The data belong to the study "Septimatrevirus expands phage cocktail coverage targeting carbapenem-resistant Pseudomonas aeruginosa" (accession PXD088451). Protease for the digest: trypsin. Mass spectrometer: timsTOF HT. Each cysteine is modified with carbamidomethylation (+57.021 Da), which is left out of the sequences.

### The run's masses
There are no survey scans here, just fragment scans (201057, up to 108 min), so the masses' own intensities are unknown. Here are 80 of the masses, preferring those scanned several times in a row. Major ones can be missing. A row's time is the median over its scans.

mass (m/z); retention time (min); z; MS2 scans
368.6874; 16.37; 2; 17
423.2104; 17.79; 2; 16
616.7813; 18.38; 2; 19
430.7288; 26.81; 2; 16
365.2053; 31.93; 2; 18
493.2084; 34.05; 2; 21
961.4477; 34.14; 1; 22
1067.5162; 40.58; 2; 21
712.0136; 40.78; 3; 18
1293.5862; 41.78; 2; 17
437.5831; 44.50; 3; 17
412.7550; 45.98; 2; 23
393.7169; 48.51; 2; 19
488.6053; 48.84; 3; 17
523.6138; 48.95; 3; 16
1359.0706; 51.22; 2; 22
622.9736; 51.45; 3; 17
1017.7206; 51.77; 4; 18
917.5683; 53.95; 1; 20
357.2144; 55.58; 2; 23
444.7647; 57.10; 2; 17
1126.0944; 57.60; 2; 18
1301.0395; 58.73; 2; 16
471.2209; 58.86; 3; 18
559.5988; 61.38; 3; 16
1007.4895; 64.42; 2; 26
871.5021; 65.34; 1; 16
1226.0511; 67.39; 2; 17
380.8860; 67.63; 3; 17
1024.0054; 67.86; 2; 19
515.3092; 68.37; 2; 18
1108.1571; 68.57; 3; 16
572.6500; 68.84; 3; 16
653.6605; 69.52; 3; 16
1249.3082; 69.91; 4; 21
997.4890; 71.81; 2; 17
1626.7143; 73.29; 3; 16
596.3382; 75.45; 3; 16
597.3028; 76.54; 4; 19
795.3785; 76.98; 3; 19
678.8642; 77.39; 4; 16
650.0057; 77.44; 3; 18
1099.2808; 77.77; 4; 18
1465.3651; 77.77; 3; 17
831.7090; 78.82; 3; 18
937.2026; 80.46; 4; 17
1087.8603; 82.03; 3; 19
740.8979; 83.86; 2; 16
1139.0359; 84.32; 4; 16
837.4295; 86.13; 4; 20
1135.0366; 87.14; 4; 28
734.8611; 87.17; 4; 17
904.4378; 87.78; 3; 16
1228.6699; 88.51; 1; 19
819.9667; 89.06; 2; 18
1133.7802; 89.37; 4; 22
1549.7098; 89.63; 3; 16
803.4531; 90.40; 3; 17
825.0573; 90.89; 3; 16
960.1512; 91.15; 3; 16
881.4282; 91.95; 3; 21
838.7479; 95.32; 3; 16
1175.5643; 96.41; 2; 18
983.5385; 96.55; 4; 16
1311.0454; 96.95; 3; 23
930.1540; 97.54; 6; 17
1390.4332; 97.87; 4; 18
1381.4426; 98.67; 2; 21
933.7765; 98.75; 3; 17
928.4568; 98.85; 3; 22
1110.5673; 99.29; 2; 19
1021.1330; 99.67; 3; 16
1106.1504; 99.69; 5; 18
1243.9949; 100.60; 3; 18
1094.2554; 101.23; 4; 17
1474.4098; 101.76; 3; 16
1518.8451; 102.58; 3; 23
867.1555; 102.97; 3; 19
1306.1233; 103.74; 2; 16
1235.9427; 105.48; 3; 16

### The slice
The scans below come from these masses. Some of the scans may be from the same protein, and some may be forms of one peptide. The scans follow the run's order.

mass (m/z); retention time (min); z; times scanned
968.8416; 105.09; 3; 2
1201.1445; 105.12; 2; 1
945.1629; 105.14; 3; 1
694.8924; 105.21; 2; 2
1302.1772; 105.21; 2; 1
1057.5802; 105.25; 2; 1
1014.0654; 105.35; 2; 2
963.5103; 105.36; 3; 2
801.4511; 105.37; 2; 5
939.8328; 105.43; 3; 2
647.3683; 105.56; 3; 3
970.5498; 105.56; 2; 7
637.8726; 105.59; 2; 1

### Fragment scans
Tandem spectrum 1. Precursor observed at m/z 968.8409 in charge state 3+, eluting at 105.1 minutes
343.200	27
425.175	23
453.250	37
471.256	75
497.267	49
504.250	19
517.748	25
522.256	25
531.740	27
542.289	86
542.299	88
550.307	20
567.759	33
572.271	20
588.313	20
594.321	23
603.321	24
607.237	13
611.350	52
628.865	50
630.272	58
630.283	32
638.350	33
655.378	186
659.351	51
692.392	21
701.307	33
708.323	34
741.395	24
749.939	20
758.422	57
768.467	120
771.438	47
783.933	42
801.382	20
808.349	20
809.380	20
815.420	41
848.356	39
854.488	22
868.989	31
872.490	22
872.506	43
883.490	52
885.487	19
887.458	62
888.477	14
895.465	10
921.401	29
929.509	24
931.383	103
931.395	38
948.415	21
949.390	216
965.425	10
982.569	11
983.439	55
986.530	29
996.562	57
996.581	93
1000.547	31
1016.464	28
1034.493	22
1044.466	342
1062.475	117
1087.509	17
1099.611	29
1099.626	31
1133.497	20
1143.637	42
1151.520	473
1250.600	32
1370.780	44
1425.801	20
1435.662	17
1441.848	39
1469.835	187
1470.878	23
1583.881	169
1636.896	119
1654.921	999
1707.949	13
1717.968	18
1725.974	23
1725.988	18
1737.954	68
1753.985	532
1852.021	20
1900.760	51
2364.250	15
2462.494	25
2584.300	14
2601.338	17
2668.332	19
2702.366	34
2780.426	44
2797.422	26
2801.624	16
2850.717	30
Assignment: SAIAQALLDLFLNVNAVPASSTGEAM[+15.9949]TLA, 0.99
From: Uncharacterized protein (A0A6M4B9K2, Pseudomonas phage Epa15)
Peaks accounted for: 343.200: b4; 453.250: b5-H2O; 471.256: b5; 504.250: y5-H2O; 522.256: y5; 542.289: b6; 638.350: b7-NH3; 655.378: b7; 708.323: y7; 768.467: b8; 809.380: y8; 883.490: b9; 965.425: y10-H2O; 983.439: y10; 996.581: b10; 1133.497: y12-H2O; 1143.637: b11; 1151.520: y12; 1250.600: y13; 1370.780: b13; 1435.662: y15; 1441.848: a14; 1469.835: b14; 1583.881: b15; 1636.896: b16-H2O; 1654.921: b16; 1725.988: a17; 1753.985: b17; 2584.300: b26-NH3; 2601.338: b26; 2702.366: b27; 2797.422: b28-H2O

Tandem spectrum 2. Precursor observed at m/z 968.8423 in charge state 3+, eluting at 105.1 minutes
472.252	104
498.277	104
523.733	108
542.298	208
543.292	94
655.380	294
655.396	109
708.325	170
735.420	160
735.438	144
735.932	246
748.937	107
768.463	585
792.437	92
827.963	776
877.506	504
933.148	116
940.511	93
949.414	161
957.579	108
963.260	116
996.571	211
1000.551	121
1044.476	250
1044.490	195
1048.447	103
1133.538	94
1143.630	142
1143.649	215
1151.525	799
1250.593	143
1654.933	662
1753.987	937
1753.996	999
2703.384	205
Same precursor as scan 1 and at about the same time. Recurring here: scan 1's b8, b10, b11, b16, b17, y7, y12 and y13.
Assignment: SAIAQALLDLFLNVNAVPASSTGEAM[+15.9949]TLA, 0.90
From: Uncharacterized protein (A0A6M4B9K2, Pseudomonas phage Epa15)
Peaks accounted for: 542.298: b6; 655.380: b7; 708.325: y7; 768.463: b8; 996.571: b10; 1143.649: b11; 1151.525: y12; 1250.593: y13; 1654.933: b16; 1753.987: b17

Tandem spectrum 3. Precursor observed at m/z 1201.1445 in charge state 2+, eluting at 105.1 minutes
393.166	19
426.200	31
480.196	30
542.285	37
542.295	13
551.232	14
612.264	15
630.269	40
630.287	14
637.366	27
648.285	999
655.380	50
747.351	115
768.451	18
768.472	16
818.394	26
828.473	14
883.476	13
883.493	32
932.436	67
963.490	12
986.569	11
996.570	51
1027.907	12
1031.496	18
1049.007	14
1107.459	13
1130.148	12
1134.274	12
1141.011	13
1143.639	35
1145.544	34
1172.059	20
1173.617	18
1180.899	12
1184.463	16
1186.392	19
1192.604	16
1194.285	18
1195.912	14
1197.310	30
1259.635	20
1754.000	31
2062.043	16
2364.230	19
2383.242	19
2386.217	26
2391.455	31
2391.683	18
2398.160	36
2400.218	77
Compared with scan 1, this peptide measures about 503.23 Da lighter. The peaks in common include that scan's b6, b7, b8, b9, b10, b11 and b17. Moved by the same mass: that scan's y12 to 648.285 (y7 here), y15 to 932.436 (y10 here).
Assignment: SAIAQALLDLFLNVNAVPASSTGE, 0.99
From: Uncharacterized protein (A0A6M4B9K2, Pseudomonas phage Epa15)
Peaks accounted for: 393.166: y4; 480.196: y5; 542.295: b6; 551.232: y6; 630.269: y7-H2O; 637.366: b7-H2O; 648.285: y7; 655.380: b7; 747.351: y8; 768.451: b8; 818.394: y9; 883.493: b9; 932.436: y10; 996.570: b10; 1031.496: y11; 1143.639: b11; 1145.544: y12; 1192.604: prec-NH3(2+); 1754.000: b17

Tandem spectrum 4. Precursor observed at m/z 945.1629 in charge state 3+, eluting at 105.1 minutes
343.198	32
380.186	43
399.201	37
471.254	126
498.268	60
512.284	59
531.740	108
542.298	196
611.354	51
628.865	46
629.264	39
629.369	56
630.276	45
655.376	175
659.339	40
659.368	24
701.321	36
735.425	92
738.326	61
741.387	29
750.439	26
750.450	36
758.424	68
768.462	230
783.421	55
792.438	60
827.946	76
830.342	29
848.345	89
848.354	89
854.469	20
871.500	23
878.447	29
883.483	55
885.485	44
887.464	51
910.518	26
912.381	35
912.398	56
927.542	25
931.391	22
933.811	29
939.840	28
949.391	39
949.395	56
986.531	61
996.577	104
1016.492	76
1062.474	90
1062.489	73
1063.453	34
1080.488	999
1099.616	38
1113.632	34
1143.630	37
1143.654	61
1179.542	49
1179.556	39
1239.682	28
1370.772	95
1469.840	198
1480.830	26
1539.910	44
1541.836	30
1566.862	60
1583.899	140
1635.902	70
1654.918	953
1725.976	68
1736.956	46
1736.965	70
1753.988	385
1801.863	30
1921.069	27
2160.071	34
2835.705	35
Compared with scan 1, this peptide measures about 71.03 Da lighter. Shared peaks include that scan's b9, b10, b11, b13, b14, b15, b16 and b17. Shifted by that mass: that scan's y10 to 912.398 (y9 here), y12 to 1080.488 (y11 here), y13 to 1179.556 (y12 here).
Assignment: SAIAQALLDLFLNVNAVPASSTGEAM[+15.9949]TL, 0.99
From: Uncharacterized protein (A0A6M4B9K2, Pseudomonas phage Epa15)
Peaks accounted for: 343.198: b4; 380.186: y3; 399.201: internal NVNA; 471.254: b5; 542.298: b6; 655.376: b7; 738.326: y7; 750.450: b8-H2O; 768.462: b8; 883.483: b9; 912.398: y9; 996.577: b10; 1016.492: y11-CH4SO; 1062.474: y11-H2O; 1080.488: y11; 1143.630: b11; 1179.556: y12; 1370.772: b13; 1469.840: b14; 1566.862: b15-NH3; 1583.899: b15; 1654.918: b16; 1736.956: b17-NH3; 1753.988: b17

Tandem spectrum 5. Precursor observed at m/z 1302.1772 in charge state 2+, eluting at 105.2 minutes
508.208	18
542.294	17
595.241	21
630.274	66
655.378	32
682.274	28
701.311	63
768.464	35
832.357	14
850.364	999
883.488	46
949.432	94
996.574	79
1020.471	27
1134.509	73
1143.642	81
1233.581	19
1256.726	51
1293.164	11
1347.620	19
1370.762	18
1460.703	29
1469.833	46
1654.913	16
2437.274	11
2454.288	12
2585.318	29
Against scan 3, the neutral mass is about 202.07 Da heavier. Shared peaks include that scan's b6, b7, b8, b9, b10 and b11. Moved by the same mass: that scan's y4 to 595.241 (y6 here), y5 to 682.274 (y7 here), y7 to 850.364 (y9 here), y8 to 949.432 (y10 here), y9 to 1020.471 (y11 here).
Assignment: SAIAQALLDLFLNVNAVPASSTGEAM, 0.99
From: Uncharacterized protein (A0A6M4B9K2, Pseudomonas phage Epa15)
Peaks accounted for: 508.208: y5; 542.294: b6; 595.241: y6; 655.378: b7; 682.274: y7; 768.464: b8; 832.357: y9-H2O; 850.364: y9; 883.488: b9; 949.432: y10; 996.574: b10; 1020.471: y11; 1134.509: y12; 1143.642: b11; 1233.581: y13; 1256.726: b12; 1293.164: prec-H2O(2+); 1347.620: y14; 1370.762: b13; 1460.703: y15; 1469.833: b14; 1654.913: b16; 2437.274: b25-NH3; 2454.288: b25

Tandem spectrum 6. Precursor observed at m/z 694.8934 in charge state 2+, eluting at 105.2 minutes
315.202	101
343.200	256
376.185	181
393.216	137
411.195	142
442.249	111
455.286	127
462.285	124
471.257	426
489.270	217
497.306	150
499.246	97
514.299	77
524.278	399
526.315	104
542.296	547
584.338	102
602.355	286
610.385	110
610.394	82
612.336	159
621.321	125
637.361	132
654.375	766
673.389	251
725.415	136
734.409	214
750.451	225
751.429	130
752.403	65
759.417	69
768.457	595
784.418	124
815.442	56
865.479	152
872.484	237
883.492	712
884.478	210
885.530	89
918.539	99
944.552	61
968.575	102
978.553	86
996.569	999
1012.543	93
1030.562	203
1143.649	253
Compared with scan 3, this peptide measures about 1012.50 Da lighter. Shared peaks include that scan's b6, b8, b9, b10 and b11.
Assignment: SAIAQALLDLFLN, 0.99
From: Uncharacterized protein (A0A6M4B9K2, Pseudomonas phage Epa15)
Peaks accounted for: 315.202: a4; 343.200: b4; 376.185: y3-NH3; 393.216: y3; 455.286: internal LLDL; 471.257: b5; 489.270: y4-NH3; 514.299: a6; 524.278: b6-H2O; 542.296: b6; 621.321: y5; 637.361: b7-H2O; 734.409: y6; 750.451: b8-H2O; 751.429: b8-NH3; 768.457: b8; 865.479: b9-H2O; 883.492: b9; 918.539: y8; 968.575: a10; 978.553: b10-H2O; 996.569: b10; 1143.649: b11

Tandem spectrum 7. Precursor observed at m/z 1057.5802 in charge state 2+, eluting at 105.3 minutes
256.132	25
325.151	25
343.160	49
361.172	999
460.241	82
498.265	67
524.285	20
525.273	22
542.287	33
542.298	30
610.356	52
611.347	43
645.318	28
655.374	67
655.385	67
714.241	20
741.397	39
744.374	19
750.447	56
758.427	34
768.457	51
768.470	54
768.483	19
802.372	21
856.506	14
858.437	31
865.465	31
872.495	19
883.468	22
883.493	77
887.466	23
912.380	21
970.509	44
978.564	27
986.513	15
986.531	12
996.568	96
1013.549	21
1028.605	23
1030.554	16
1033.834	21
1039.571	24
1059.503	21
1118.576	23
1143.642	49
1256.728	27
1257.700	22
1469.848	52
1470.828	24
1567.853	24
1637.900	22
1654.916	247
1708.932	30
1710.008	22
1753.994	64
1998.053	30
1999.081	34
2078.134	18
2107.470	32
Against scan 3, this peptide measures about 287.13 Da lighter. Shared peaks include scan 3's b6, b7, b8, b9, b10, b11 and b17. Shifted by that mass: scan 3's y10 to 645.318 (y7 here), y11 to 744.374 (y8 here).
Assignment: SAIAQALLDLFLNVNAVPASS, 0.99
From: Uncharacterized protein (A0A6M4B9K2, Pseudomonas phage Epa15)
Peaks accounted for: 343.160: y4-H2O; 361.172: y4; 460.241: y5; 524.285: b6-H2O; 525.273: b6-NH3; 542.298: b6; 645.318: y7; 655.374: b7; 744.374: y8; 750.447: b8-H2O; 768.457: b8; 858.437: y9; 865.465: b9-H2O; 883.493: b9; 978.564: b10-H2O; 996.568: b10; 1118.576: y11; 1143.642: b11; 1256.728: b12; 1469.848: b14; 1637.900: b16-NH3; 1654.916: b16; 1753.994: b17

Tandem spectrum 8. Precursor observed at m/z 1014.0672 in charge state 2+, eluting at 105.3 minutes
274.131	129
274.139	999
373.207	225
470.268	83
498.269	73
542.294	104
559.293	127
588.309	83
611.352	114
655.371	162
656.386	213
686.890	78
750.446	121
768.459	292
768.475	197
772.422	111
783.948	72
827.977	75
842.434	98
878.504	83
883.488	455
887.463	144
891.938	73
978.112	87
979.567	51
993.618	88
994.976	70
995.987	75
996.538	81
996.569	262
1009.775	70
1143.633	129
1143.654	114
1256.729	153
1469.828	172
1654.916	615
Compared with scan 7, the neutral mass is about 87.03 Da lighter. Shared peaks include scan 7's b7, b8, b9, b10, b11, b12, b14 and b16. Moved by the same mass: scan 7's y4 to 274.139 (y3 here), y5 to 373.207 (y4 here).
Assignment: SAIAQALLDLFLNVNAVPAS, 0.99
From: Uncharacterized protein (A0A6M4B9K2, Pseudomonas phage Epa15)
Peaks accounted for: 274.139: y3; 373.207: y4; 542.294: b6; 655.371: b7; 750.446: b8-H2O; 768.459: b8; 883.488: b9; 996.569: b10; 1143.633: b11; 1256.729: b12; 1469.828: b14; 1654.916: b16

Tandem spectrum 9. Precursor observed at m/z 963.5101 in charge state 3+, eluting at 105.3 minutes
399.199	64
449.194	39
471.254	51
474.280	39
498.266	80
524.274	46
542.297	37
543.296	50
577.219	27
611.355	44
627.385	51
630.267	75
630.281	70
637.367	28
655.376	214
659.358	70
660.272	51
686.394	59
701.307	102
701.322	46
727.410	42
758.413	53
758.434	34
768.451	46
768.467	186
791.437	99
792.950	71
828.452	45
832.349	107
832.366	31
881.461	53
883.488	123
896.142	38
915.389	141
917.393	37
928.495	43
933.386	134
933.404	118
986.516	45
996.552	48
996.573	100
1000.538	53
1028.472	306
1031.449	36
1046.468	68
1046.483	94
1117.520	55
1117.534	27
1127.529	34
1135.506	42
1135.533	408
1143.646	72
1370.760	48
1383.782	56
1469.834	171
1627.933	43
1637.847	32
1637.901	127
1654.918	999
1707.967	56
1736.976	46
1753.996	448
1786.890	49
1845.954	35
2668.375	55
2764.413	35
Relative to scan 1, this peptide measures about 15.99 Da lighter. The peaks in common include scan 1's b8, b9, b10, b11, b13, b14, b16 and b17. Moved by the same mass: scan 1's y12 to 1135.533.
Assignment: SAIAQALLDLFLNVNAVPASSTGEAMTLA, 0.90
From: Uncharacterized protein (A0A6M4B9K2, Pseudomonas phage Epa15)
Peaks accounted for: 399.199: internal NVNA; 471.254: b5; 524.274: b6-H2O; 542.297: b6; 627.385: a7; 637.367: b7-H2O; 655.376: b7; 768.467: b8; 883.488: b9; 996.573: b10; 1117.520: y12-H2O; 1135.533: y12; 1143.646: b11; 1370.760: b13; 1469.834: b14; 1637.901: b16-NH3; 1654.918: b16; 1736.976: b17-NH3; 1753.996: b17; 2668.375: b27-H2O

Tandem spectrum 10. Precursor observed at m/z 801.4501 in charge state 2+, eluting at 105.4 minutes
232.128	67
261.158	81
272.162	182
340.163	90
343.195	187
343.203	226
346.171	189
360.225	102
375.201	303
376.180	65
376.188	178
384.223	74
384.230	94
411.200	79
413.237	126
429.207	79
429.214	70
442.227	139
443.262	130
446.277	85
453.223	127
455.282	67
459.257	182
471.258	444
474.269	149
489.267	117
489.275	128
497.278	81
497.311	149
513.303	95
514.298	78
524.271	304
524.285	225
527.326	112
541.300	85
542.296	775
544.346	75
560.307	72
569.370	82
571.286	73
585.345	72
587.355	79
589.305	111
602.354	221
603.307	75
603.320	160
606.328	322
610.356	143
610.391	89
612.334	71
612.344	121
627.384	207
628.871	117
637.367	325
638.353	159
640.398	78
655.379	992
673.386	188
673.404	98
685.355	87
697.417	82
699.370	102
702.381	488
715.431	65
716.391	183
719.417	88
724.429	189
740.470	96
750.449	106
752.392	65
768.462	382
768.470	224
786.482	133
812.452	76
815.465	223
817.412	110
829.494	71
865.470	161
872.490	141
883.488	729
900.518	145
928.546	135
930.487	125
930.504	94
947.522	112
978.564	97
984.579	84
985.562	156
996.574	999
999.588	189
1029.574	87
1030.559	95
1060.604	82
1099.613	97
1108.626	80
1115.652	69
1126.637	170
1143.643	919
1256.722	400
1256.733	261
Relative to scan 6, the neutral mass is about 213.11 Da heavier. Recurring here: scan 6's b4, b5, b6, b8, b9, b10 and b11. Shifted by that mass: scan 6's y3 to 606.328 (y5 here), y6 to 947.522 (y8 here).
Assignment: SAIAQALLDLFLNVN, 0.99
From: Uncharacterized protein (A0A6M4B9K2, Pseudomonas phage Epa15)
Peaks accounted for: 232.128: y2; 261.158: internal LF; 272.162: b3; 343.195: b4; 346.171: y3; 375.201: internal FLN; 376.188: internal DLF; 384.223: internal AIAQ; 413.237: internal ALLD; 442.227: y4-NH3; 443.262: a5; 459.257: y4; 471.258: b5; 474.269: internal FLNV; 489.275: internal LDLF; 514.298: a6; 524.285: b6-H2O; 542.296: b6; 589.305: y5-NH3; 606.328: y5; 627.384: a7; 637.367: b7-H2O; 638.353: b7-NH3; 655.379: b7; 702.381: y6-NH3; 719.417: y6; 740.470: a8; 750.449: b8-H2O; 768.462: b8; 817.412: y7-NH3; 865.470: b9-H2O; 883.488: b9; 930.487: y8-NH3; 947.522: y8; 978.564: b10-H2O; 996.574: b10; 1060.604: y9; 1115.652: a11; 1143.643: b11; 1256.722: b12

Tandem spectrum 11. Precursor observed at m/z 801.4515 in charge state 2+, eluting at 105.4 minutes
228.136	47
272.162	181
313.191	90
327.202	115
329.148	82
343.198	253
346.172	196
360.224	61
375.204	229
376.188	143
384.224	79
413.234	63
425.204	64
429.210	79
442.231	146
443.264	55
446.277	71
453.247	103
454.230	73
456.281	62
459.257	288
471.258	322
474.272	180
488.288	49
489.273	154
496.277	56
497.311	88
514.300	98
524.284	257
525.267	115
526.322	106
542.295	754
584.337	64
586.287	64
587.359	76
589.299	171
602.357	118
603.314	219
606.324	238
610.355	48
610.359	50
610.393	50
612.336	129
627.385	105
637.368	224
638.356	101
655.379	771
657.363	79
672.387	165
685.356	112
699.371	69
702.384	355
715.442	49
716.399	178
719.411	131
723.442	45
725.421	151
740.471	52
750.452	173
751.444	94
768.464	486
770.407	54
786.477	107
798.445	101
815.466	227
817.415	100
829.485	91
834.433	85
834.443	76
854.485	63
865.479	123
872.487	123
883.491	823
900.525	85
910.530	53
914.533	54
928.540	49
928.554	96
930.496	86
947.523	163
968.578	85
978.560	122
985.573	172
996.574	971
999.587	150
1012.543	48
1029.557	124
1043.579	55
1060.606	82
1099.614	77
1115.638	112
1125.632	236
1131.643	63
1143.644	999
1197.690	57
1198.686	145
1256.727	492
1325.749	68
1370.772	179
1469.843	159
The same precursor as scan 10 and at about the same time. Recurring here: that scan's b11, b12, y3, y4, y5, y6, y8 and y9.
Assignment: SAIAQALLDLFLNVN, 0.99
From: Uncharacterized protein (A0A6M4B9K2, Pseudomonas phage Epa15)
Peaks accounted for: 228.136: internal LN; 272.162: b3; 327.202: internal LNV; 329.148: y3-NH3; 343.198: b4; 346.172: y3; 375.204: internal FLN; 376.188: internal DLF; 384.224: internal AIAQ; 442.231: y4-NH3; 443.264: a5; 453.247: b5-H2O; 454.230: b5-NH3; 459.257: y4; 471.258: b5; 474.272: internal FLNV; 488.288: internal LFLN; 489.273: internal LDLF; 514.300: a6; 524.284: b6-H2O; 525.267: b6-NH3; 542.295: b6; 589.299: y5-NH3; 606.324: y5; 627.385: a7; 637.368: b7-H2O; 638.356: b7-NH3; 655.379: b7; 702.384: y6-NH3; 719.411: y6; 740.471: a8; 750.452: b8-H2O; 751.444: b8-NH3; 768.464: b8; 817.415: y7-NH3; 834.433: y7; 865.479: b9-H2O; 883.491: b9; 930.496: y8-NH3; 947.523: y8; 968.578: a10; 978.560: b10-H2O; 996.574: b10; 1043.579: y9-NH3; 1060.606: y9; 1125.632: b11-H2O; 1131.643: y10; 1143.644: b11; 1256.727: b12; 1370.772: b13; 1469.843: b14

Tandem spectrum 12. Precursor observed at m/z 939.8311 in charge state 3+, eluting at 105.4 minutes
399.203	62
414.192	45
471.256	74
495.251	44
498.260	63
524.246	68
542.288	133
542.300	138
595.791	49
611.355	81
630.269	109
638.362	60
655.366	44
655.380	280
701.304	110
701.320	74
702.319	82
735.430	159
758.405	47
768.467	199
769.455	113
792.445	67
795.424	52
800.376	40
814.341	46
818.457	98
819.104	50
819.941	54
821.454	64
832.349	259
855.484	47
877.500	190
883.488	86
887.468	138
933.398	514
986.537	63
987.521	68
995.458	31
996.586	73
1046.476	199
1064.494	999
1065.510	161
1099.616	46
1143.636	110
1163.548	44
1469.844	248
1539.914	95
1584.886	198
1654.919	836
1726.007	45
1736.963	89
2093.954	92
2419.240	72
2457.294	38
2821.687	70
Compared with scan 4, this peptide measures about 16.00 Da lighter. The peaks in common include that scan's b6, b7, b8, b9, b10, b11, b14 and b16. Shifted by that mass: that scan's y11 to 1064.494, y12 to 1163.548.
Assignment: SAIAQALLDLFLNVNAVPASSTGEAMTL, 0.90
From: Uncharacterized protein (A0A6M4B9K2, Pseudomonas phage Epa15)
Peaks accounted for: 471.256: b5; 542.288: b6; 638.362: b7-NH3; 655.380: b7; 768.467: b8; 883.488: b9; 996.586: b10; 1046.476: y11-H2O; 1064.494: y11; 1143.636: b11; 1163.548: y12; 1469.844: b14; 1654.919: b16; 1736.963: b17-NH3; 2457.294: y24-H2O

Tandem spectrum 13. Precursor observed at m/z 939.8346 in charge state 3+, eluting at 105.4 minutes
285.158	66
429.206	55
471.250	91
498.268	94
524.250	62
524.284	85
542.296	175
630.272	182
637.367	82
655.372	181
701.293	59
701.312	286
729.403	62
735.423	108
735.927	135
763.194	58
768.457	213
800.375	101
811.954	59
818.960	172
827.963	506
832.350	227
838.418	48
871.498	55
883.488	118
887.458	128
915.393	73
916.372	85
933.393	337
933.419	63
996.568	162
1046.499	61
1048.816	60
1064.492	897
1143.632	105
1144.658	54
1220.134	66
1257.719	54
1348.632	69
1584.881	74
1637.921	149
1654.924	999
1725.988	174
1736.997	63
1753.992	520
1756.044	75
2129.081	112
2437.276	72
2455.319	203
The same precursor as scan 12 and at about the same time. The peaks in common include scan 12's b6, b7, b8, b9, b10, b11, b16 and y11.
Assignment: SAIAQALLDLFLNVNAVPASSTGEAMTL, 0.90
From: Uncharacterized protein (A0A6M4B9K2, Pseudomonas phage Epa15)
Peaks accounted for: 471.250: b5; 524.284: b6-H2O; 542.296: b6; 637.367: b7-H2O; 655.372: b7; 768.457: b8; 883.488: b9; 996.568: b10; 1046.499: y11-H2O; 1064.492: y11; 1143.632: b11; 1348.632: y14; 1654.924: b16; 1725.988: a17; 1753.992: b17; 2437.276: b25-NH3

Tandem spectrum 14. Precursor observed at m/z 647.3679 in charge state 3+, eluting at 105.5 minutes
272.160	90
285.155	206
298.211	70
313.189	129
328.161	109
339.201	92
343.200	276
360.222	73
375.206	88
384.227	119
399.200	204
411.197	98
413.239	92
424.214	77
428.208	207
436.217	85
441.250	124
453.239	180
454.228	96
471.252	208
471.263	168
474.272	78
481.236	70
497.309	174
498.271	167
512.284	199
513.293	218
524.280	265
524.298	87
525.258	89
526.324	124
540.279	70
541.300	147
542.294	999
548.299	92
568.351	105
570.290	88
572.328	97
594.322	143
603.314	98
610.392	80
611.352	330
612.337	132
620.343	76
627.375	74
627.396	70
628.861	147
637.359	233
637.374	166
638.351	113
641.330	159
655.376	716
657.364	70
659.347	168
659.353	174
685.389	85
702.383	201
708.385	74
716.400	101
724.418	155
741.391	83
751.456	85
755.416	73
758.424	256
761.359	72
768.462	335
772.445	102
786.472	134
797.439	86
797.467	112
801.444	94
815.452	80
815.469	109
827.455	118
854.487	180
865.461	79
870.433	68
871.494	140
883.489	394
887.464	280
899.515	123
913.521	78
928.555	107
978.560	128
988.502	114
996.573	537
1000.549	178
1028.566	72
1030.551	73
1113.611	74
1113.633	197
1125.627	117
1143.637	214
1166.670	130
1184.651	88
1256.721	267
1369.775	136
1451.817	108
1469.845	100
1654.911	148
Compared with scan 8, the neutral mass is about 87.04 Da lighter. Shared peaks include that scan's b7, b8, b9, b10, b11, b12, b14 and b16.
Assignment: SAIAQALLDLFLNVNAVPA, 0.99
From: Uncharacterized protein (A0A6M4B9K2, Pseudomonas phage Epa15)
Peaks accounted for: 272.160: b3; 285.155: internal VNA; 298.211: internal ALL; 313.189: internal IAQ; 328.161: internal NVN; 339.201: y4-H2O; 343.200: b4; 384.227: internal AIAQ; 399.200: internal NVNA; 413.239: internal ALLD; 453.239: b5-H2O; 454.228: b5-NH3; 471.252: b5; 474.272: internal FLNV; 524.280: b6-H2O; 542.294: b6; 637.374: b7-H2O; 638.351: b7-NH3; 655.376: b7; 768.462: b8; 883.489: b9; 978.560: b10-H2O; 996.573: b10; 1125.627: b11-H2O; 1143.637: b11; 1256.721: b12; 1451.817: b14-H2O; 1469.845: b14; 1654.911: b16

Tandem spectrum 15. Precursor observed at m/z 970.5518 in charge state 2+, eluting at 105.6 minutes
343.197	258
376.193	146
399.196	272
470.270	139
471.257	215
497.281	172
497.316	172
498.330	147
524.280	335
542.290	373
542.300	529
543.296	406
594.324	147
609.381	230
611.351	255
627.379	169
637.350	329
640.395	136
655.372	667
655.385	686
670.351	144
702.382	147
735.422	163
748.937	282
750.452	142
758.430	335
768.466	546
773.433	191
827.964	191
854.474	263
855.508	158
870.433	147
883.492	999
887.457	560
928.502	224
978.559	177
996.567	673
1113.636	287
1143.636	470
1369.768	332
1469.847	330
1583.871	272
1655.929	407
Same neutral mass as scan 14, at another charge and at about the same time. Shared peaks include that scan's b5, b6, b7, b8, b9, b10, b11 and b14.
Assignment: SAIAQALLDLFLNVNAVPA, 0.99
From: Uncharacterized protein (A0A6M4B9K2, Pseudomonas phage Epa15)
Peaks accounted for: 343.197: b4; 399.196: internal NVNA; 471.257: b5; 524.280: b6-H2O; 542.290: b6; 627.379: a7; 655.372: b7; 750.452: b8-H2O; 768.466: b8; 883.492: b9; 978.559: b10-H2O; 996.567: b10; 1143.636: b11; 1469.847: b14; 1583.871: b15

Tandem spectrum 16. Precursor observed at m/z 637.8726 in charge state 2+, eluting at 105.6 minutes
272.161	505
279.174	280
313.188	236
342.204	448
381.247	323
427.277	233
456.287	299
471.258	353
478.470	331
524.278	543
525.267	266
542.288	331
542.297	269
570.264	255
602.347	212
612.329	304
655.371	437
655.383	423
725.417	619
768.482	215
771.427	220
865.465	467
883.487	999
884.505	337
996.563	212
Relative to scan 6, the neutral mass is about 114.04 Da lighter. The peaks in common include scan 6's b5, b6, b9 and b10. Moved by the same mass: scan 6's y3 to 279.174 (y2 here).
Assignment: SAIAQALLDLFL, 0.99
From: Uncharacterized protein (A0A6M4B9K2, Pseudomonas phage Epa15)
Peaks accounted for: 272.161: b3; 279.174: y2; 313.188: internal IAQ; 342.204: internal LLD; 471.258: b5; 524.278: b6-H2O; 525.267: b6-NH3; 542.297: b6; 602.347: y5-H2O; 655.383: b7; 865.465: b9-H2O; 883.487: b9; 996.563: b10

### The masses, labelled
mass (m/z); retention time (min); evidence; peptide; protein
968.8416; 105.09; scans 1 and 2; SAIAQALLDLFLNVNAVPASSTGEAM[+15.9949]TLA; Uncharacterized protein (A0A6M4B9K2)
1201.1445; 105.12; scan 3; SAIAQALLDLFLNVNAVPASSTGE; Uncharacterized protein (A0A6M4B9K2)
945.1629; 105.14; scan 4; SAIAQALLDLFLNVNAVPASSTGEAM[+15.9949]TL; Uncharacterized protein (A0A6M4B9K2)
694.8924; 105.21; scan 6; SAIAQALLDLFLN; Uncharacterized protein (A0A6M4B9K2)
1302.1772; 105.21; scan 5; SAIAQALLDLFLNVNAVPASSTGEAM; Uncharacterized protein (A0A6M4B9K2)
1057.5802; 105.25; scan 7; SAIAQALLDLFLNVNAVPASS; Uncharacterized protein (A0A6M4B9K2)
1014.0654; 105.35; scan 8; SAIAQALLDLFLNVNAVPAS; Uncharacterized protein (A0A6M4B9K2)
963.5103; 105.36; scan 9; SAIAQALLDLFLNVNAVPASSTGEAMTLA; Uncharacterized protein (A0A6M4B9K2)
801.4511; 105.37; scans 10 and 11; SAIAQALLDLFLNVN; Uncharacterized protein (A0A6M4B9K2)
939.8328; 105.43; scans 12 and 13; SAIAQALLDLFLNVNAVPASSTGEAMTL; Uncharacterized protein (A0A6M4B9K2)
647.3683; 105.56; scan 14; SAIAQALLDLFLNVNAVPA; Uncharacterized protein (A0A6M4B9K2)
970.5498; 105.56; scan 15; SAIAQALLDLFLNVNAVPA; Uncharacterized protein (A0A6M4B9K2)
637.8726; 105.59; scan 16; SAIAQALLDLFL; Uncharacterized protein (A0A6M4B9K2)

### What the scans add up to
- Scans 1, 2, 3, 4, 5, 6, 7, 8, 9, 10, 11, 12, 13, 14, 15 and 16: 10 peptides of Uncharacterized protein (A0A6M4B9K2, Pseudomonas phage Epa15). These scans cover residues 357-385 of its 475 residues.